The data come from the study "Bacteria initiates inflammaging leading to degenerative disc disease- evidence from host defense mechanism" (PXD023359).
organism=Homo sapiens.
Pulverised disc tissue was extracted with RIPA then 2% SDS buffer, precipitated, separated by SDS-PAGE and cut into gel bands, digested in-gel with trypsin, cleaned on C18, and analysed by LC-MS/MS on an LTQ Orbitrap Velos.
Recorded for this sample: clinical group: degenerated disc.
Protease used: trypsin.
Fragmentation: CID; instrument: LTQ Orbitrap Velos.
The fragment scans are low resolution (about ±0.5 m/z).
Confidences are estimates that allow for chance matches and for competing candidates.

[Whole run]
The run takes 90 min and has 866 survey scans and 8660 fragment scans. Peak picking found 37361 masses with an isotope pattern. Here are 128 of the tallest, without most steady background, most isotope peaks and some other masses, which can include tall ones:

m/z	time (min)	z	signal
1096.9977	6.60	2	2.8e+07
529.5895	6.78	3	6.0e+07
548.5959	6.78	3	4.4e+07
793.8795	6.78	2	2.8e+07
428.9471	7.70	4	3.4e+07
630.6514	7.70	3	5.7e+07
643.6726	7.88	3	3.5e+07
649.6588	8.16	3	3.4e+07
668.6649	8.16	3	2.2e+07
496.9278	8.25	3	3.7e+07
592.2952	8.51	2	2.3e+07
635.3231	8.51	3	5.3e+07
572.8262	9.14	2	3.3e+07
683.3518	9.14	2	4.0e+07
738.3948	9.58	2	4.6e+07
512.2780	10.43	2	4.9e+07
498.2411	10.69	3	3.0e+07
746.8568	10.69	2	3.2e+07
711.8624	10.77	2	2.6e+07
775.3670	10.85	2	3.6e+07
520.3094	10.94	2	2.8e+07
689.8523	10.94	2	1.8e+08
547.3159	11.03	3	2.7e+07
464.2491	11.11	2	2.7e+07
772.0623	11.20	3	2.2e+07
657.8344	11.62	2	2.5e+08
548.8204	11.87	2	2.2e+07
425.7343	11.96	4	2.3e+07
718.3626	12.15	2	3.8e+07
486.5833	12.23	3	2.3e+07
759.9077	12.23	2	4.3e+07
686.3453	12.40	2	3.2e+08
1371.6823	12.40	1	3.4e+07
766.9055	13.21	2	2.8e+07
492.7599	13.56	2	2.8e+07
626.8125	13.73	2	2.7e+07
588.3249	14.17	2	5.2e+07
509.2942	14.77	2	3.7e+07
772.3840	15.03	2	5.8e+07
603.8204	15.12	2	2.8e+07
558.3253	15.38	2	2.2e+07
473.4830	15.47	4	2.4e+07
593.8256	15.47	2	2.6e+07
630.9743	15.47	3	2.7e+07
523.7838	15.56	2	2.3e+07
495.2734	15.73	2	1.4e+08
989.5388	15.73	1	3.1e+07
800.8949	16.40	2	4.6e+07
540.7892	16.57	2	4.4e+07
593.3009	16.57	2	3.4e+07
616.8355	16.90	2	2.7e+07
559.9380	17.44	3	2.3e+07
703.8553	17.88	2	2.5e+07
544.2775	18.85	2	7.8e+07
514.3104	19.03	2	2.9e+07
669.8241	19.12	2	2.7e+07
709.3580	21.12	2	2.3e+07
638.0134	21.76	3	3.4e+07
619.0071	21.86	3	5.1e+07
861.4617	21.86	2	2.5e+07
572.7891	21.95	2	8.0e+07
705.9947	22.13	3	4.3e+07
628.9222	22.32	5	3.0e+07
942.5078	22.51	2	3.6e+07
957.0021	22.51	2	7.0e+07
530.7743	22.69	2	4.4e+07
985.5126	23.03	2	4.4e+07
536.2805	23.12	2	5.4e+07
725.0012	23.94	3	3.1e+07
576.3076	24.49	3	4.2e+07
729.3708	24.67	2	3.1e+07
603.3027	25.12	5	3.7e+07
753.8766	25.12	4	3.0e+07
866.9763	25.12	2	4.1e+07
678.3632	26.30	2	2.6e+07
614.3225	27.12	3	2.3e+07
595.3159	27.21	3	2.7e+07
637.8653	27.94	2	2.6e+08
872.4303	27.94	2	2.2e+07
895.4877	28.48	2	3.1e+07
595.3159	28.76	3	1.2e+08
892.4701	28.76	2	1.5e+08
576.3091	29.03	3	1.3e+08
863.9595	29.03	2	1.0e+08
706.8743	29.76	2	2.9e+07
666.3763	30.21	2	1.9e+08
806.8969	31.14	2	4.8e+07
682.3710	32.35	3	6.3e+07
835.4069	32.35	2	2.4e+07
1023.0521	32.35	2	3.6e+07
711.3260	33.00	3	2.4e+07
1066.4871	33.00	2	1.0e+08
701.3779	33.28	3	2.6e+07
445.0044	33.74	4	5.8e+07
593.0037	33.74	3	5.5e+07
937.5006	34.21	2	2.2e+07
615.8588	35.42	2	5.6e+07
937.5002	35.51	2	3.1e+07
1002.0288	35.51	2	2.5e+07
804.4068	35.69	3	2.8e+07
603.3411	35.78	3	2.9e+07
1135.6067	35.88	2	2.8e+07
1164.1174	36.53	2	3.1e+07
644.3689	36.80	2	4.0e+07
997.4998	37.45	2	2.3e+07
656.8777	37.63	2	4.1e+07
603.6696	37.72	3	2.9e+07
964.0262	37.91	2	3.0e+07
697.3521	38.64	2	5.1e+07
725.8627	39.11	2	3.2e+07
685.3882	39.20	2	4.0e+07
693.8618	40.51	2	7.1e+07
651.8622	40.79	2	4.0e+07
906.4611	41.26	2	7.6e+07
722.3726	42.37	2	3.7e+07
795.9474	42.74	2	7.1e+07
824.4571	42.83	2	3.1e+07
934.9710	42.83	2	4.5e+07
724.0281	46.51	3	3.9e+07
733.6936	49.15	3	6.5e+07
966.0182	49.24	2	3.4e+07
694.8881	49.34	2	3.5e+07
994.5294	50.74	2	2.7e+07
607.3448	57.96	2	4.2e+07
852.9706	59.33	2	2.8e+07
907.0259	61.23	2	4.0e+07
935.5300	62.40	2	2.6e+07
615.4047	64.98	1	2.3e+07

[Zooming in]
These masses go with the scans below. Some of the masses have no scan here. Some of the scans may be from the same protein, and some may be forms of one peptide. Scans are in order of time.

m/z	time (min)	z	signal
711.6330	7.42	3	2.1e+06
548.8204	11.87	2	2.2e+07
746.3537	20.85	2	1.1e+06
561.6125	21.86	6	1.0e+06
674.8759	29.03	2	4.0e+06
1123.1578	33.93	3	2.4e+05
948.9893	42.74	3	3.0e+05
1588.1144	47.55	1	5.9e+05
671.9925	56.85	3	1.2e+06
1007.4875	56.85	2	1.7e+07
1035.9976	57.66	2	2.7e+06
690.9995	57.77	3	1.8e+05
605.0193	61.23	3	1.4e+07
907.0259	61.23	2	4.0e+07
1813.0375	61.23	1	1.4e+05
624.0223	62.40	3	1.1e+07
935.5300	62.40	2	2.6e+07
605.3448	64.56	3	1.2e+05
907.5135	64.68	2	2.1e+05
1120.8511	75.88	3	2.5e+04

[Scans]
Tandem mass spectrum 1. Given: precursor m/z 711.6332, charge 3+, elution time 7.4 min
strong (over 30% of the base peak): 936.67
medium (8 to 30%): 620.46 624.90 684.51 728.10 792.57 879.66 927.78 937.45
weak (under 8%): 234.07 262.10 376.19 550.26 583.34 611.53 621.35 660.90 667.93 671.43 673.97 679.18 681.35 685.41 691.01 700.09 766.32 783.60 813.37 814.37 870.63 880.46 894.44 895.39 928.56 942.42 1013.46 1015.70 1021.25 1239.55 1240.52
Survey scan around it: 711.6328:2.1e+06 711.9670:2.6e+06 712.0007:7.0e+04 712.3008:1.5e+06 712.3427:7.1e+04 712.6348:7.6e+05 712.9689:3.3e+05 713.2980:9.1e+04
Plausible peptides: {"[Carbamidomethyl]-GFNC[Propionamide]ESKPEAEETC[Propionamide]FDK": "likely, 70%"}
From: Fibronectin (FN1, P02751), if the peptide is right
Peaks accounted for: 234.07 a2, 376.19 b3, 550.26 b4, 583.34 y4, 620.46 y10++, 624.90 y15+++, 660.90 b11++, 679.18 b5, 684.51 y11++, 728.10 y12++, 766.32 b6, 792.57 y13++, 813.37 y6, 814.37 y6 isotope, 879.66 y14++, 894.44 b7, 895.39 b7 isotope, 936.67 y15++ or b15++, 942.42 y7, 1013.46 y8, 1239.55 y10, 1240.52 y10 isotope

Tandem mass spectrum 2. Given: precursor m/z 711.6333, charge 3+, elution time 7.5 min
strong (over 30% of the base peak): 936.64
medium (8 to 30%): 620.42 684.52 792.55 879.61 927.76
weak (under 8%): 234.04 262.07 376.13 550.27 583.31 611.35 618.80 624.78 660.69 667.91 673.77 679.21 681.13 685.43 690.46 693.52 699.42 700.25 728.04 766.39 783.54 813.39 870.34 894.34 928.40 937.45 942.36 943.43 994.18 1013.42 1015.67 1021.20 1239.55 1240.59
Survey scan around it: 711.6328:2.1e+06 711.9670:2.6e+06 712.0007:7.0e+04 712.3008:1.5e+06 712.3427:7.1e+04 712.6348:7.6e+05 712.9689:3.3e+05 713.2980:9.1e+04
Plausible peptides: {"[Carbamidomethyl]-GFNC[Propionamide]ESKPEAEETC[Propionamide]FDK": "likely, 70%"}
From: Fibronectin (FN1, P02751), if the peptide is right
Peaks accounted for: 234.04 a2, 376.13 b3, 550.27 b4, 583.31 y4, 611.35 y10-H2O++, 620.42 y10++, 679.21 b5, 684.52 y11++, 728.04 y12++, 766.39 b6, 792.55 y13++, 813.39 y6, 879.61 y14++, 894.34 b7, 936.64 y15++ or b15++, 942.36 y7, 943.43 y7 isotope, 994.18 b16++, 1013.42 y8, 1239.55 y10, 1240.59 y10 isotope

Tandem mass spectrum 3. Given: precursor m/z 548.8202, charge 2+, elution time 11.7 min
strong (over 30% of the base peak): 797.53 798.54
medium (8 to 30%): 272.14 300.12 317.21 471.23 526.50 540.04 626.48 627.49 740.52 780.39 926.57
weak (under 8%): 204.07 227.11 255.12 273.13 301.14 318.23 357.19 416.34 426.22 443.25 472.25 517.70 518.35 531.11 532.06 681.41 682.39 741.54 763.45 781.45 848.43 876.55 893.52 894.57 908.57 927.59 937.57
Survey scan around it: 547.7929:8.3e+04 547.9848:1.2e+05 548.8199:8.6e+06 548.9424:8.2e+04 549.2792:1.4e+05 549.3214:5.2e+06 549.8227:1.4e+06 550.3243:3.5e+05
Plausible peptides: {"[Carbamidomethyl]-LEGNPIVLGK": "likely, 80%"}
From: Mimecan (OGN, P20774), if the peptide is right
Peaks accounted for: 204.07 y2, 272.14 a2, 300.12 b2, 317.21 y3, 357.19 b3, 416.34 y4, 471.23 b4, 472.25 b4 isotope, 540.04 prec-H2O++, 626.48 y6, 627.49 y6 isotope, 681.41 b6, 682.39 b6 isotope, 740.52 y7, 741.54 y7 isotope, 763.45 b7-NH3, 780.39 b7, 781.45 b7 isotope, 797.53 y8, 798.54 y8 isotope, 876.55 b8-NH3, 893.52 b8, 894.57 b8 isotope, 908.57 y9-H2O, 926.57 y9, 927.59 y9 isotope

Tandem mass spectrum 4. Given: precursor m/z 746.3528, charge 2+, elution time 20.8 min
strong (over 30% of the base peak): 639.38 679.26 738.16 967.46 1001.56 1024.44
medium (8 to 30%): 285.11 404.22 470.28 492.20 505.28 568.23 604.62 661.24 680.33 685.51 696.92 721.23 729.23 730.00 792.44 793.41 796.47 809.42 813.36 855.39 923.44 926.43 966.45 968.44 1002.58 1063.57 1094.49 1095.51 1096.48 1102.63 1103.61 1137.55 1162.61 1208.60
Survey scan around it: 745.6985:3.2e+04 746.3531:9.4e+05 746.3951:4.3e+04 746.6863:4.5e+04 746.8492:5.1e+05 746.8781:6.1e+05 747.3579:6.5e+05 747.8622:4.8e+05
Plausible peptides: {"GNLLQC[Propionamide]IC[Propionamide]TGN[Deamidated]GR": "probable, 90%"}
From: Fibronectin (FN1, P02751)
Peaks accounted for: 285.11 b3, 404.22 y4, 505.28 y5, 604.62 y10++, 661.24 y6-H2O or y11++, 679.26 y6, 680.33 y6 isotope, 792.44 y7, 796.47 b7-NH3, 813.36 b7, 966.45 y8, 1094.49 y9

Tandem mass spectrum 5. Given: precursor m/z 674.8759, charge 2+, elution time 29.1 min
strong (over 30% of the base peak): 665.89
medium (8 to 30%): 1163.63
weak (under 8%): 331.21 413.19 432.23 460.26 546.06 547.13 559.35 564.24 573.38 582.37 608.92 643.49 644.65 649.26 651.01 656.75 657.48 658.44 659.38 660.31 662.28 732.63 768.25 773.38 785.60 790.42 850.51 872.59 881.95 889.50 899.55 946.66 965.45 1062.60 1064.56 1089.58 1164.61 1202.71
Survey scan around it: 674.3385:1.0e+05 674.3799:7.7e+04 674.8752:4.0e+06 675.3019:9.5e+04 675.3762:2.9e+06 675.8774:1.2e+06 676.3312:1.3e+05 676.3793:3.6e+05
Plausible peptides: {"[Carbamidomethyl]-TQLVLYENALK": "unlikely, 20%", "KRAAEMMASLLK": "unlikely, 15%"}
From: FH1/FH2 domain-containing protein 1 (FHOD1, Q9Y613), if the peptide is right
Peaks accounted for (top candidate): 331.21 y3, 665.89 prec-H2O++, 1062.60 y9, 1089.58 b9, 1202.71 b10

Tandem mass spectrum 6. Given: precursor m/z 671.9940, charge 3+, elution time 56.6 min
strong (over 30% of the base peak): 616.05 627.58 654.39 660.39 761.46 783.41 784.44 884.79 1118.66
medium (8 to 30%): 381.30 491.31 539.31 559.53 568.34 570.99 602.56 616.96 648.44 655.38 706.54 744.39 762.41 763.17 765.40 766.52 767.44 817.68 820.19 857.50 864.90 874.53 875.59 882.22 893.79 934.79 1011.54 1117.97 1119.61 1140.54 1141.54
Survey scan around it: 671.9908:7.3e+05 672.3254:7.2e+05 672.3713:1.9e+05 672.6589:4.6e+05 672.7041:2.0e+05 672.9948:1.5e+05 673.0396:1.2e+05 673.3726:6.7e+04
Plausible peptides: {"LDFTGNLIEDIEDGTFSK": "confident, 99%"}
From: Mimecan (OGN, P20774)
Peaks accounted for: 381.30 y3, 539.31 y5, 570.99 y10++, 627.58 y11++, 648.44 b6, 654.39 y6, 655.38 y6 isotope, 744.39 b7-NH3, 761.46 b7, 762.41 b7 isotope, 765.40 y7-H2O, 783.41 y7, 784.44 y7 isotope, 817.68 b15++, 820.19 y15++, 857.50 b8-NH3, 874.53 b8, 875.59 b8 isotope, 893.79 y16++, 934.79 b17++, 1011.54 y9, 1118.66 b10, 1119.61 b10 isotope, 1140.54 y10, 1141.54 y10 isotope

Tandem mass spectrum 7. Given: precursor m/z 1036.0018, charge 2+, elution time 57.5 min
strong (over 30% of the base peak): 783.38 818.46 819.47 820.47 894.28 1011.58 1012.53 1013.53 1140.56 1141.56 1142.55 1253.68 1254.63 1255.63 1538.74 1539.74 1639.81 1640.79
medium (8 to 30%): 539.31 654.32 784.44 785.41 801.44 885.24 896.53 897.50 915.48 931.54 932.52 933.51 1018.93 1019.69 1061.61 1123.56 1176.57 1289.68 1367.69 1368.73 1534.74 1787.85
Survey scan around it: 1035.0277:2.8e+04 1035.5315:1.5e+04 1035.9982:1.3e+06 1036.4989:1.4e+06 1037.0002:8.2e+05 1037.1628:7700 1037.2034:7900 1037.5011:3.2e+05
Plausible peptides: {"[Carbamidomethyl]-LDFTGNLIEDIEDGTFSK": "unlikely, 30%"}
From: Mimecan (OGN, P20774), if the peptide is right
Peaks accounted for: 539.31 y5, 654.32 y6, 783.38 y7, 801.44 b7-NH3, 818.46 b7, 896.53 y8, 931.54 b8, 1011.58 y9, 1123.56 y10-NH3, 1140.56 y10, 1253.68 y11

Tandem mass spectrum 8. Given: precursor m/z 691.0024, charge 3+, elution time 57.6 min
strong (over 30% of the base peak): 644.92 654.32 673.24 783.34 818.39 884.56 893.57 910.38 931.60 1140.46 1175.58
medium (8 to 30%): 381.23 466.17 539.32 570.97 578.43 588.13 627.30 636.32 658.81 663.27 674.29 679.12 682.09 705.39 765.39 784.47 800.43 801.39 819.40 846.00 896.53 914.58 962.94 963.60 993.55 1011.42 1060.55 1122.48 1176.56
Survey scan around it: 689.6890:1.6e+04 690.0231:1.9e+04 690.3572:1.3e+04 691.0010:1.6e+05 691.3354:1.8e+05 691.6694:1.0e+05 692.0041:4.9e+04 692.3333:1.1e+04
Relative to scan 6, the neutral mass is about 57.03 Da heavier. Recurring here: that scan's y5, y6, y7, y9, y10, y10++, y11++ and y16++. Shifted by that mass, divided by the ion's charge: scan 6's b6 to 705.39, b7 to 818.39, b8 to 931.60, b10 to 1175.58, b15++ to 846.00.
Plausible peptides: {"[Carbamidomethyl]-LDFTGNLIEDIEDGTFSK": "possible, 55%", "LD[Carbamidomethyl]FTGNLIEDIEDGTFSK": "unlikely, 5%"}
From: Mimecan (OGN, P20774), if the peptide is right
Peaks accounted for (top candidate): 381.23 y3, 539.32 y5, 570.97 y10++, 627.30 y11++, 644.92 b11++, 654.32 y6, 705.39 b6, 765.39 y7-H2O, 783.34 y7, 784.47 y7 isotope, 800.43 b7-H2O, 801.39 b7-NH3, 818.39 b7, 819.40 b7 isotope, 846.00 b15++, 884.56 y16-H2O++, 893.57 y16++, 896.53 y8, 910.38 b16-H2O++, 931.60 b8, 962.94 b17++, 1011.42 y9, 1060.55 b9, 1122.48 y10-H2O, 1140.46 y10, 1175.58 b10, 1176.56 b10 isotope

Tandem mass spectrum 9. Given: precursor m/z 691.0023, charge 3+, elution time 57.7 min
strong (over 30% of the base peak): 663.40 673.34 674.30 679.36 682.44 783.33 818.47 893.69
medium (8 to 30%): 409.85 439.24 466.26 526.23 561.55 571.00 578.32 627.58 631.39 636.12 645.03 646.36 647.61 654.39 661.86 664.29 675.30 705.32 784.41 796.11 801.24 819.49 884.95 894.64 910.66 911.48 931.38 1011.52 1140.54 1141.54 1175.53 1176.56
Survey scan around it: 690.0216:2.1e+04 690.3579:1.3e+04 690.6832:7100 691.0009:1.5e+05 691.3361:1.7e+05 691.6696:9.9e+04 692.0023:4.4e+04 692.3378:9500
Against scan 6, the neutral mass is about 57.02 Da heavier. Shared peaks include scan 6's y6, y7, y9, y10, y10++, y11++ and y16++. Moved by the same mass: scan 6's b6 to 705.32, b7 to 818.47, b8 to 931.38, b10 to 1175.53.
Plausible peptides: {"[Carbamidomethyl]-LDFTGNLIEDIEDGTFSK": "possible, 60%", "LD[Carbamidomethyl]FTGNLIEDIEDGTFSK": "unlikely, 5%"}
From: Mimecan (OGN, P20774), if the peptide is right
Peaks accounted for (top candidate): 571.00 y10++, 627.58 y11++, 645.03 b11++, 654.39 y6, 705.32 b6, 783.33 y7, 784.41 y7 isotope, 818.47 b7, 819.49 b7 isotope, 893.69 y16++, 910.66 b16-H2O++, 931.38 b8, 1011.52 y9, 1140.54 y10, 1175.53 b10

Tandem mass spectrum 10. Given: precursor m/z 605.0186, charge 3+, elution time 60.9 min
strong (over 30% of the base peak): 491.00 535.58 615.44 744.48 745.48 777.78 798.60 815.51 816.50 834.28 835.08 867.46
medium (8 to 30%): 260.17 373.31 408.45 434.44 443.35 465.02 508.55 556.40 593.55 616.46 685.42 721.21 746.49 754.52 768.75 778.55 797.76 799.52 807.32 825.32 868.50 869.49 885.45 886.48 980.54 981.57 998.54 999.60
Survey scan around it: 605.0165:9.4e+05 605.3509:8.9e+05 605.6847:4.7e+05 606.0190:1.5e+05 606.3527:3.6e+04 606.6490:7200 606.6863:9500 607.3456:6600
Plausible peptides: {"LSLLEELSLAENQLLK": "confident, 99%"}
From: Mimecan (OGN, P20774)
Peaks accounted for: 260.17 y2, 373.31 y3, 408.45 y7++, 434.44 b8-H2O++, 443.35 b8++, 465.02 y8++, 491.00 b9-H2O++, 508.55 y9++, 535.58 b10++, 556.40 b5, 615.44 y5, 616.46 y5 isotope, 685.42 b6, 721.21 b13++, 744.48 y6, 745.48 y6 isotope, 777.78 b14++, 798.60 b7, 799.52 b7 isotope, 807.32 y14++, 815.51 y7, 816.50 y7 isotope, 834.28 b15++, 885.45 b8, 886.48 b8 isotope, 998.54 b9, 999.60 b9 isotope

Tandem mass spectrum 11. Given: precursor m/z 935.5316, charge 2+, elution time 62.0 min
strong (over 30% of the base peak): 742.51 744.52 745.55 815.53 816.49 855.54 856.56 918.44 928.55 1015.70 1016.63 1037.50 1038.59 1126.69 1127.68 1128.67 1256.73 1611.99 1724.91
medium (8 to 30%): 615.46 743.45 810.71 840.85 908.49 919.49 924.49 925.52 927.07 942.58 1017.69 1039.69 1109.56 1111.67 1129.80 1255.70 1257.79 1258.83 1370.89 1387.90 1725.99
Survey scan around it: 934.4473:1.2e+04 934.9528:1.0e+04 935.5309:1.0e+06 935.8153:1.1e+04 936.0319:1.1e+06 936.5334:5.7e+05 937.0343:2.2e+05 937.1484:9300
Plausible peptides: {"[Carbamidomethyl]-LSLLEELSLAENQLLK": "unlikely, 30%"}
From: Mimecan (OGN, P20774), if the peptide is right
Peaks accounted for: 615.46 y5, 742.51 b6, 744.52 y6, 815.53 y7, 855.54 b7, 924.49 b8-H2O, 928.55 y8, 942.58 b8, 1015.70 y9, 1111.67 y10-NH3, 1126.69 b10, 1255.70 b11, 1257.79 y11

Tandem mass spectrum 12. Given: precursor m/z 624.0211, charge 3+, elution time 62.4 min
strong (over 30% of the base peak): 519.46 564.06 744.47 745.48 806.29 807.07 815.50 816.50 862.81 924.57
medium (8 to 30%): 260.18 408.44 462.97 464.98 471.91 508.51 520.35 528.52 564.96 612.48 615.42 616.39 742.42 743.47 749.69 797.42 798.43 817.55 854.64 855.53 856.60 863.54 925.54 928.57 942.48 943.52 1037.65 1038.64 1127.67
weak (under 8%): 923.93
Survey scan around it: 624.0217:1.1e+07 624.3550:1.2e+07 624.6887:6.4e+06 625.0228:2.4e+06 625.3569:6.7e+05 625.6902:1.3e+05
Plausible peptides: {"[Carbamidomethyl]-LSLLEELSLAENQLLK": "possible, 45%"}
From: Mimecan (OGN, P20774), if the peptide is right
Peaks accounted for: 260.18 y2, 408.44 y7++, 462.97 b8-H2O++, 464.98 y8++, 471.91 b8++, 508.51 y9++, 519.46 b9-H2O++, 528.52 b9++, 564.06 b10++, 615.42 y5, 616.39 y5 isotope, 742.42 b6, 743.47 b6 isotope, 744.47 y6, 745.48 y6 isotope, 749.69 b13++, 798.43 y7-NH3 or y14-NH3++, 806.29 b14++, 815.50 y7, 816.50 y7 isotope, 855.53 b7, 856.60 b7 isotope, 862.81 b15++, 924.57 b8-H2O, 925.54 b8-H2O isotope, 928.57 y8, 942.48 b8, 943.52 b8 isotope, 1037.65 b9-H2O, 1038.64 b9-H2O isotope

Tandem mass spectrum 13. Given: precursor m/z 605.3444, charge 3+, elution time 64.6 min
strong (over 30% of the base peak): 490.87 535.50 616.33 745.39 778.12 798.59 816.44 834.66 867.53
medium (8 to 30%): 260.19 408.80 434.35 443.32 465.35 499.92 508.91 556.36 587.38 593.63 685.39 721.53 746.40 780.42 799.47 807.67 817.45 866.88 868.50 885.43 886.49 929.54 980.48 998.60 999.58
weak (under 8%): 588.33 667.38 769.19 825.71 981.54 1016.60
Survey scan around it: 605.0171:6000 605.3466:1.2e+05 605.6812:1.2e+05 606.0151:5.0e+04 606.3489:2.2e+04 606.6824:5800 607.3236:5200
Compared with scan 10, the neutral mass is about 0.98 Da heavier. The peaks in common include scan 10's b13++, b14++, b15++, y2, y7++, y8++, y9++ and y14++.
Plausible peptides: {"LSLLEELSLAEN[Deamidated]QLLK": "likely, 65%", "LSLLEELSLAENQ[Deamidated]LLK": "unlikely, 35%"}
From: Mimecan (OGN, P20774)
Peaks accounted for (top candidate): 260.19 y2, 408.80 y7++, 434.35 b8-H2O++, 443.32 b8++, 465.35 y8++, 490.87 b9-H2O++, 499.92 b9++ or y9-H2O++, 508.91 y9++, 535.50 b10++, 556.36 b5, 616.33 y5, 667.38 b6-H2O, 685.39 b6, 721.53 b13++, 745.39 y6, 746.40 y6 isotope, 769.19 b14-H2O++, 778.12 b14++, 780.42 b7-H2O, 798.59 b7 or y14-H2O++, 807.67 y14++, 816.44 y7, 817.45 y7 isotope, 825.71 b15-H2O++, 834.66 b15++, 885.43 b8, 886.49 b8 isotope, 929.54 y8, 998.60 b9, 999.58 b9 isotope, 1016.60 y9

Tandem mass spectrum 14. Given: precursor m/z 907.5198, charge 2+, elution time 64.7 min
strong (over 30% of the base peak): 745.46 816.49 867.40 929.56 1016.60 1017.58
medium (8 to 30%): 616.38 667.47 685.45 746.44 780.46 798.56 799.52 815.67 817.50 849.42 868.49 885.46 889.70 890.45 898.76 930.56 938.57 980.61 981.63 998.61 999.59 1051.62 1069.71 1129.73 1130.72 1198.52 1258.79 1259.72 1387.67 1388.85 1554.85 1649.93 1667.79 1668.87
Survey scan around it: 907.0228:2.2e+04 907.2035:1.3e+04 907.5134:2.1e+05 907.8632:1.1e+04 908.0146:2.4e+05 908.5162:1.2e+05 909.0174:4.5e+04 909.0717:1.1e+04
Plausible peptides: {"LSLLEELSLAENQ[Deamidated]LLK": "possible, 45%", "LSLLEELSLAEN[Deamidated]QLLK": "possible, 45%"}
From: Mimecan (OGN, P20774)
Peaks accounted for (top candidate): 616.38 y5, 667.47 b6-H2O, 685.45 b6, 745.46 y6, 746.44 y6 isotope, 780.46 b7-H2O, 798.56 b7, 799.52 b7 isotope, 816.49 y7, 817.50 y7 isotope, 885.46 b8, 898.76 prec-H2O++, 929.56 y8, 930.56 y8 isotope, 980.61 b9-H2O, 981.63 b9-H2O isotope, 998.61 b9, 1016.60 y9, 1017.58 y9 isotope, 1051.62 b10-H2O, 1069.71 b10, 1129.73 y10, 1130.72 y10 isotope, 1258.79 y11, 1259.72 y11 isotope, 1387.67 y12, 1388.85 y12 isotope, 1554.85 b14, 1649.93 b15-H2O

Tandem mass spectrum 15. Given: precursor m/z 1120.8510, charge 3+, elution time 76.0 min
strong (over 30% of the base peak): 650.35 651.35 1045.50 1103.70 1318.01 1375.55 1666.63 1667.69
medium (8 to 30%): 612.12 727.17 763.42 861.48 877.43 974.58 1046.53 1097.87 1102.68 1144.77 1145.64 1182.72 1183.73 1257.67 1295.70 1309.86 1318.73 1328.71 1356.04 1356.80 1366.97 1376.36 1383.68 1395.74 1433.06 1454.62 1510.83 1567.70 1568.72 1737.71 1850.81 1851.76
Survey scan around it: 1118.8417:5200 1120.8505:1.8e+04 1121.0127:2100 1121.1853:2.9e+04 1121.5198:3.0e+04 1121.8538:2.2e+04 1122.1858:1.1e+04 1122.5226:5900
Plausible peptides: {"[Gln->pyro-Glu]-QPNC[Propionamide]DDPETEEAALVAIDYINQNLPWGYK": "confident, 99%"}
From: Alpha-2-HS-glycoprotein (AHSG, P02765)
Peaks accounted for: 612.12 b5, 650.35 y5, 651.35 y5 isotope, 727.17 b6, 763.42 y6, 877.43 y7, 974.58 b18-H2O++, 1102.68 y9-NH3, 1318.01 y23++, 1356.04 b24++, 1375.55 y24++, 1383.68 b12, 1395.74 y11, 1433.06 y25++, 1454.62 b13, 1510.83 y12, 1567.70 b14, 1568.72 b14 isotope, 1666.63 b15, 1667.69 b15 isotope, 1737.71 b16, 1850.81 b17, 1851.76 b17 isotope

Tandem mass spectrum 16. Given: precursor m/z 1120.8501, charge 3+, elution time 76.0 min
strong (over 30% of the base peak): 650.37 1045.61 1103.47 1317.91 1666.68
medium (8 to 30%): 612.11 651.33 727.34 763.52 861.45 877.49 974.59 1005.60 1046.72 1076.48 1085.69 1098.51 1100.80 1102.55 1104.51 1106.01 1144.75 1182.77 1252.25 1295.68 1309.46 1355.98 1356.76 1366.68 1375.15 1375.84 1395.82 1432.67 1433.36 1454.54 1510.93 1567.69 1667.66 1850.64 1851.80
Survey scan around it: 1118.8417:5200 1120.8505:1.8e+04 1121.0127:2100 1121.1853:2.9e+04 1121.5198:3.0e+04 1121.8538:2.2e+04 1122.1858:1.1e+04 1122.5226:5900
Same precursor as scan 15 and at about the same time. Recurring here: scan 15's b15, b24++, y5, y6, y7, y23++, y24++ and y25++.
Plausible peptides: {"[Gln->pyro-Glu]-QPNC[Propionamide]DDPETEEAALVAIDYINQNLPWGYK": "probable, 90%"}
From: Alpha-2-HS-glycoprotein (AHSG, P02765)
Peaks accounted for: 612.11 b5, 650.37 y5, 651.33 y5 isotope, 727.34 b6, 763.52 y6, 877.49 y7, 974.59 b18-H2O++, 1005.60 y8, 1102.55 y9-NH3, 1317.91 y23++, 1355.98 b24++, 1375.15 y24++, 1395.82 y11 or b25-H2O++, 1432.67 y25++, 1454.54 b13, 1510.93 y26-H2O++ or y12, 1567.69 b14, 1666.68 b15, 1667.66 b15 isotope

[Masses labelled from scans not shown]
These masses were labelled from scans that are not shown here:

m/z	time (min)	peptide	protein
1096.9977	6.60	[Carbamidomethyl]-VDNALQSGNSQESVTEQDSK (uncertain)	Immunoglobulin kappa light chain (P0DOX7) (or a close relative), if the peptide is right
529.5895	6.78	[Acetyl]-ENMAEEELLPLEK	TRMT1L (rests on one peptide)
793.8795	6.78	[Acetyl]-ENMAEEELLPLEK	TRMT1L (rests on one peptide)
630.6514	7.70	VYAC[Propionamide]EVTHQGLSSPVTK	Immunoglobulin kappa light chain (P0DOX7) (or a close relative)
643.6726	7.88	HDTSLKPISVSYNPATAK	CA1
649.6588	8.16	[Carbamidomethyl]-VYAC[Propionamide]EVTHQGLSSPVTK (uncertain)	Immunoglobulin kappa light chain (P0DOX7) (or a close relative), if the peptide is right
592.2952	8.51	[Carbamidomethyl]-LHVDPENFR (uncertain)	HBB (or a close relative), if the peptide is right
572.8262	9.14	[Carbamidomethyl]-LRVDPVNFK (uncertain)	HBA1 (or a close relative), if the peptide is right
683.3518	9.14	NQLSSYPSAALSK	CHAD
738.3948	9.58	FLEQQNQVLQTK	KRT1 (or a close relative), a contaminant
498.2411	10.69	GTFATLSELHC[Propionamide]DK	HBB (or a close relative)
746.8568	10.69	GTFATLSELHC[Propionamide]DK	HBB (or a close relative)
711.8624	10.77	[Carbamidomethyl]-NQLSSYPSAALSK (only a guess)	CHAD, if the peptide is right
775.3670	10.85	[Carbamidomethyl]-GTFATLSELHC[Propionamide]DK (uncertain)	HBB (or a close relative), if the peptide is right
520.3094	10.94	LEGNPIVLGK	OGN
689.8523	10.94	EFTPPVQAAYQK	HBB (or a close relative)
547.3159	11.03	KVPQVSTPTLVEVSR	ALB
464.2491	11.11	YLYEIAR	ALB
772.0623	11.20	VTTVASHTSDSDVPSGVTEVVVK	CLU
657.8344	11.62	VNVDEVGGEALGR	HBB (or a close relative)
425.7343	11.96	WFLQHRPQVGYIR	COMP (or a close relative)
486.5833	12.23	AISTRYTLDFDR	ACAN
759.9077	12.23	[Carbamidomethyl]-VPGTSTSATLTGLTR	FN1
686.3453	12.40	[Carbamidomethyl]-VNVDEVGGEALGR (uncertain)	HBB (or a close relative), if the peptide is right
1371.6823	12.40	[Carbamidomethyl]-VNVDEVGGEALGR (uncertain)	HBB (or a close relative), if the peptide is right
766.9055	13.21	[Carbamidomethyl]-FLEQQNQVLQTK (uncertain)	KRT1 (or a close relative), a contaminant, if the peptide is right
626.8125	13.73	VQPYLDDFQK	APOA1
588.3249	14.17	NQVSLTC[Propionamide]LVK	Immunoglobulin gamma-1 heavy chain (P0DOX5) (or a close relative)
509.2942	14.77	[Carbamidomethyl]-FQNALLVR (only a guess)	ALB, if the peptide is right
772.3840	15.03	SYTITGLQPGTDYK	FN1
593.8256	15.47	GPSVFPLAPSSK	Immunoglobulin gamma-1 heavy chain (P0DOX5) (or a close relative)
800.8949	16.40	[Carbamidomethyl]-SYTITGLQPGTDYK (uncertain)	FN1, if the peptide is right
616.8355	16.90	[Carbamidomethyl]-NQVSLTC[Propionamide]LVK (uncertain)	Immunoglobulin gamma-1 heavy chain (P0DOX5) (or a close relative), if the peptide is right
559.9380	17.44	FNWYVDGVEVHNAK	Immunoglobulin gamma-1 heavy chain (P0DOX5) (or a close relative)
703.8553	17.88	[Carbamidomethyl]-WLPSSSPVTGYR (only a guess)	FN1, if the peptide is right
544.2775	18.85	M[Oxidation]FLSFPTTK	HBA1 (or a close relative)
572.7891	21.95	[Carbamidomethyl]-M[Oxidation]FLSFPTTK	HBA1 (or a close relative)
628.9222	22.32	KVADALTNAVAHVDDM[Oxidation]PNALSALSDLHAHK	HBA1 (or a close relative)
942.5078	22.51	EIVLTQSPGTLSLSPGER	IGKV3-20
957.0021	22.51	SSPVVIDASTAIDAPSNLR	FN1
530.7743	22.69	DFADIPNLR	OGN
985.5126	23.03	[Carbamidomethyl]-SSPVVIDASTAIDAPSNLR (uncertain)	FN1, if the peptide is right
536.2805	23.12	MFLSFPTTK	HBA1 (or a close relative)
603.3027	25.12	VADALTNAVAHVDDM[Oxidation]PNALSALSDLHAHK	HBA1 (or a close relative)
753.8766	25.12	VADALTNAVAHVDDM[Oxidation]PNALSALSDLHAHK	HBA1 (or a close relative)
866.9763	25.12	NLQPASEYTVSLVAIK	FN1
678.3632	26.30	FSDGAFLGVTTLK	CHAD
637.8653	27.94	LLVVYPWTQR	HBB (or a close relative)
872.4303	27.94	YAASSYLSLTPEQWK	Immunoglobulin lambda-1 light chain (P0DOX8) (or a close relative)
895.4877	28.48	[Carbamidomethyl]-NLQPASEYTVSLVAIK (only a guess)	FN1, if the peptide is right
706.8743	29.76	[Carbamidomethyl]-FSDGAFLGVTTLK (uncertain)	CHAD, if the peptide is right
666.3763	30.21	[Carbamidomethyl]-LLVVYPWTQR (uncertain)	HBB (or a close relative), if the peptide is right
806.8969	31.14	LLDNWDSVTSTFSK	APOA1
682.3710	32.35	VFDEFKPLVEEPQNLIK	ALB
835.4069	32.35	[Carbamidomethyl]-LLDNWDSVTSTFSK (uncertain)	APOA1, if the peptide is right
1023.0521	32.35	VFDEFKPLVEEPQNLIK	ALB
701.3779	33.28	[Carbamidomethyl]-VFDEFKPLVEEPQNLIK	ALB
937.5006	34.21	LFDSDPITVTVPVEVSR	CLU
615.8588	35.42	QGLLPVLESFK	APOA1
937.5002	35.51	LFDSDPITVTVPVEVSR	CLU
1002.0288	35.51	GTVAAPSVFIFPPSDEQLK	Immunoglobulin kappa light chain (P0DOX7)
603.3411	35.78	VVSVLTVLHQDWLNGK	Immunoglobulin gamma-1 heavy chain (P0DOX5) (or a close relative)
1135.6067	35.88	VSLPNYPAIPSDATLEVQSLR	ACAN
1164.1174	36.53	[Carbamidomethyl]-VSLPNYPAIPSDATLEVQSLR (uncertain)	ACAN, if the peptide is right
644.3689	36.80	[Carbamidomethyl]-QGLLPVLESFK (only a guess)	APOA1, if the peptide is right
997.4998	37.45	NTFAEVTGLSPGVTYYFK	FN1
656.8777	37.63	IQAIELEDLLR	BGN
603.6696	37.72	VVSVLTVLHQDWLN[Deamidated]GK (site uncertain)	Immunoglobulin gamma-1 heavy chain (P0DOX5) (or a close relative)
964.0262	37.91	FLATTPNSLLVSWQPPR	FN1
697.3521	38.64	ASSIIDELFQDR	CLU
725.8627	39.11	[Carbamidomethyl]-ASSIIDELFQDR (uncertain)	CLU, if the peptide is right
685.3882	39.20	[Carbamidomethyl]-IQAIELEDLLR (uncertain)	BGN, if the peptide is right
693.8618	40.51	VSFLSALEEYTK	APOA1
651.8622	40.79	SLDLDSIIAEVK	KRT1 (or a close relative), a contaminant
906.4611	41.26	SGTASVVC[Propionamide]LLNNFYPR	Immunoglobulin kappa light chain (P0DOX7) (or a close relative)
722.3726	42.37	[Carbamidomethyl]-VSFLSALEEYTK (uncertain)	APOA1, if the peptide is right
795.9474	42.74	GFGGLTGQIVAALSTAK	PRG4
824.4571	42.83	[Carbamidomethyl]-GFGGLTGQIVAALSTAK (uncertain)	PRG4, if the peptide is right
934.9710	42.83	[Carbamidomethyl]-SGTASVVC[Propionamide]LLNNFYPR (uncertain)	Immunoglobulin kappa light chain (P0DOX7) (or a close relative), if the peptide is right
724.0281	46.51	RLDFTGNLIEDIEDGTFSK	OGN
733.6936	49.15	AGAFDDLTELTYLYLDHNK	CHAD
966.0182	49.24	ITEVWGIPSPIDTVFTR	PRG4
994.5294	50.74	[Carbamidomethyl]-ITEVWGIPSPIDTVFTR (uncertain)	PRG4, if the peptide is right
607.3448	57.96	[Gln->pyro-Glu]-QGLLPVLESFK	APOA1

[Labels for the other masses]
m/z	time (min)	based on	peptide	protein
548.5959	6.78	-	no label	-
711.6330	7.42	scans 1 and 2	[Carbamidomethyl]-GFNC[Propionamide]ESKPEAEETC[Propionamide]FDK (uncertain)	FN1, if the peptide is right
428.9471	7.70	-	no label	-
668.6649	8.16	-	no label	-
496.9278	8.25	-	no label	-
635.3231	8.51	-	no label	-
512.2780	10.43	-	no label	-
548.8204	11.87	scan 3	[Carbamidomethyl]-LEGNPIVLGK (uncertain)	OGN, if the peptide is right
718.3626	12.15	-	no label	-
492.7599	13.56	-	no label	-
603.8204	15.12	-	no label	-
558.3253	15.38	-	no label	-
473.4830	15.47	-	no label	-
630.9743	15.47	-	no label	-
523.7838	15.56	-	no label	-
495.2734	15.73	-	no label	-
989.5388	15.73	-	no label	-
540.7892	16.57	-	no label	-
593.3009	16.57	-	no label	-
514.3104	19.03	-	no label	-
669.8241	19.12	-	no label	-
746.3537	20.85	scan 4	GNLLQC[Propionamide]IC[Propionamide]TGN[Deamidated]GR	FN1
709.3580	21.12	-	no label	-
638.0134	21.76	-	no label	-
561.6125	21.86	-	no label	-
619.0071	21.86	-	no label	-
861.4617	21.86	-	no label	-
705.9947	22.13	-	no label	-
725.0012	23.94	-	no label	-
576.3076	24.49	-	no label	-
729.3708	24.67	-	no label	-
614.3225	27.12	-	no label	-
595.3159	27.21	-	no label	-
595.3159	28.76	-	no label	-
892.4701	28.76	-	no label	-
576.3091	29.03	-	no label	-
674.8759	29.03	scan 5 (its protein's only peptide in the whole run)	[Carbamidomethyl]-TQLVLYENALK (only a guess)	FHOD1, if the peptide is right (rests on one peptide)
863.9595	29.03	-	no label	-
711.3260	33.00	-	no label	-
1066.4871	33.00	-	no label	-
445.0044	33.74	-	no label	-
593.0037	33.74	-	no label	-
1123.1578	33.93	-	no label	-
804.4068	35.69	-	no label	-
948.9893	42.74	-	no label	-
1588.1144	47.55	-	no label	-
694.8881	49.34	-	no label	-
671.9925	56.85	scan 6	LDFTGNLIEDIEDGTFSK	OGN
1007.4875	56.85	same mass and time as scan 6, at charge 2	LDFTGNLIEDIEDGTFSK	OGN
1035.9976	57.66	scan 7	[Carbamidomethyl]-LDFTGNLIEDIEDGTFSK (only a guess)	OGN, if the peptide is right
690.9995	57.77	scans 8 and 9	[Carbamidomethyl]-LDFTGNLIEDIEDGTFSK (uncertain)	OGN, if the peptide is right
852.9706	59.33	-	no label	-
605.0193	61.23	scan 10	LSLLEELSLAENQLLK	OGN
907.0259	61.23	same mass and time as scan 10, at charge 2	LSLLEELSLAENQLLK	OGN
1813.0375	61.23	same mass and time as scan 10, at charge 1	LSLLEELSLAENQLLK	OGN
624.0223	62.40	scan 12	[Carbamidomethyl]-LSLLEELSLAENQLLK (only a guess)	OGN, if the peptide is right
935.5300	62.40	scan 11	[Carbamidomethyl]-LSLLEELSLAENQLLK (only a guess)	OGN, if the peptide is right
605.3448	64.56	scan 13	LSLLEELSLAEN[Deamidated]QLLK (site uncertain)	OGN
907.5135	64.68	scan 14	LSLLEELSLAENQ[Deamidated]LLK (site uncertain)	OGN
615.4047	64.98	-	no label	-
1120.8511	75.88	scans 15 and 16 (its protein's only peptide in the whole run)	[Gln->pyro-Glu]-QPNC[Propionamide]DDPETEEAALVAIDYINQNLPWGYK	AHSG (rests on one peptide)

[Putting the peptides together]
- Scans 6, 10, 13 and 14: 2 peptides of Mimecan (OGN, P20774). These scans cover residues 148-181 of its 298 residues. Scans 3, 7, 8, 9, 11 and 12 may belong here too.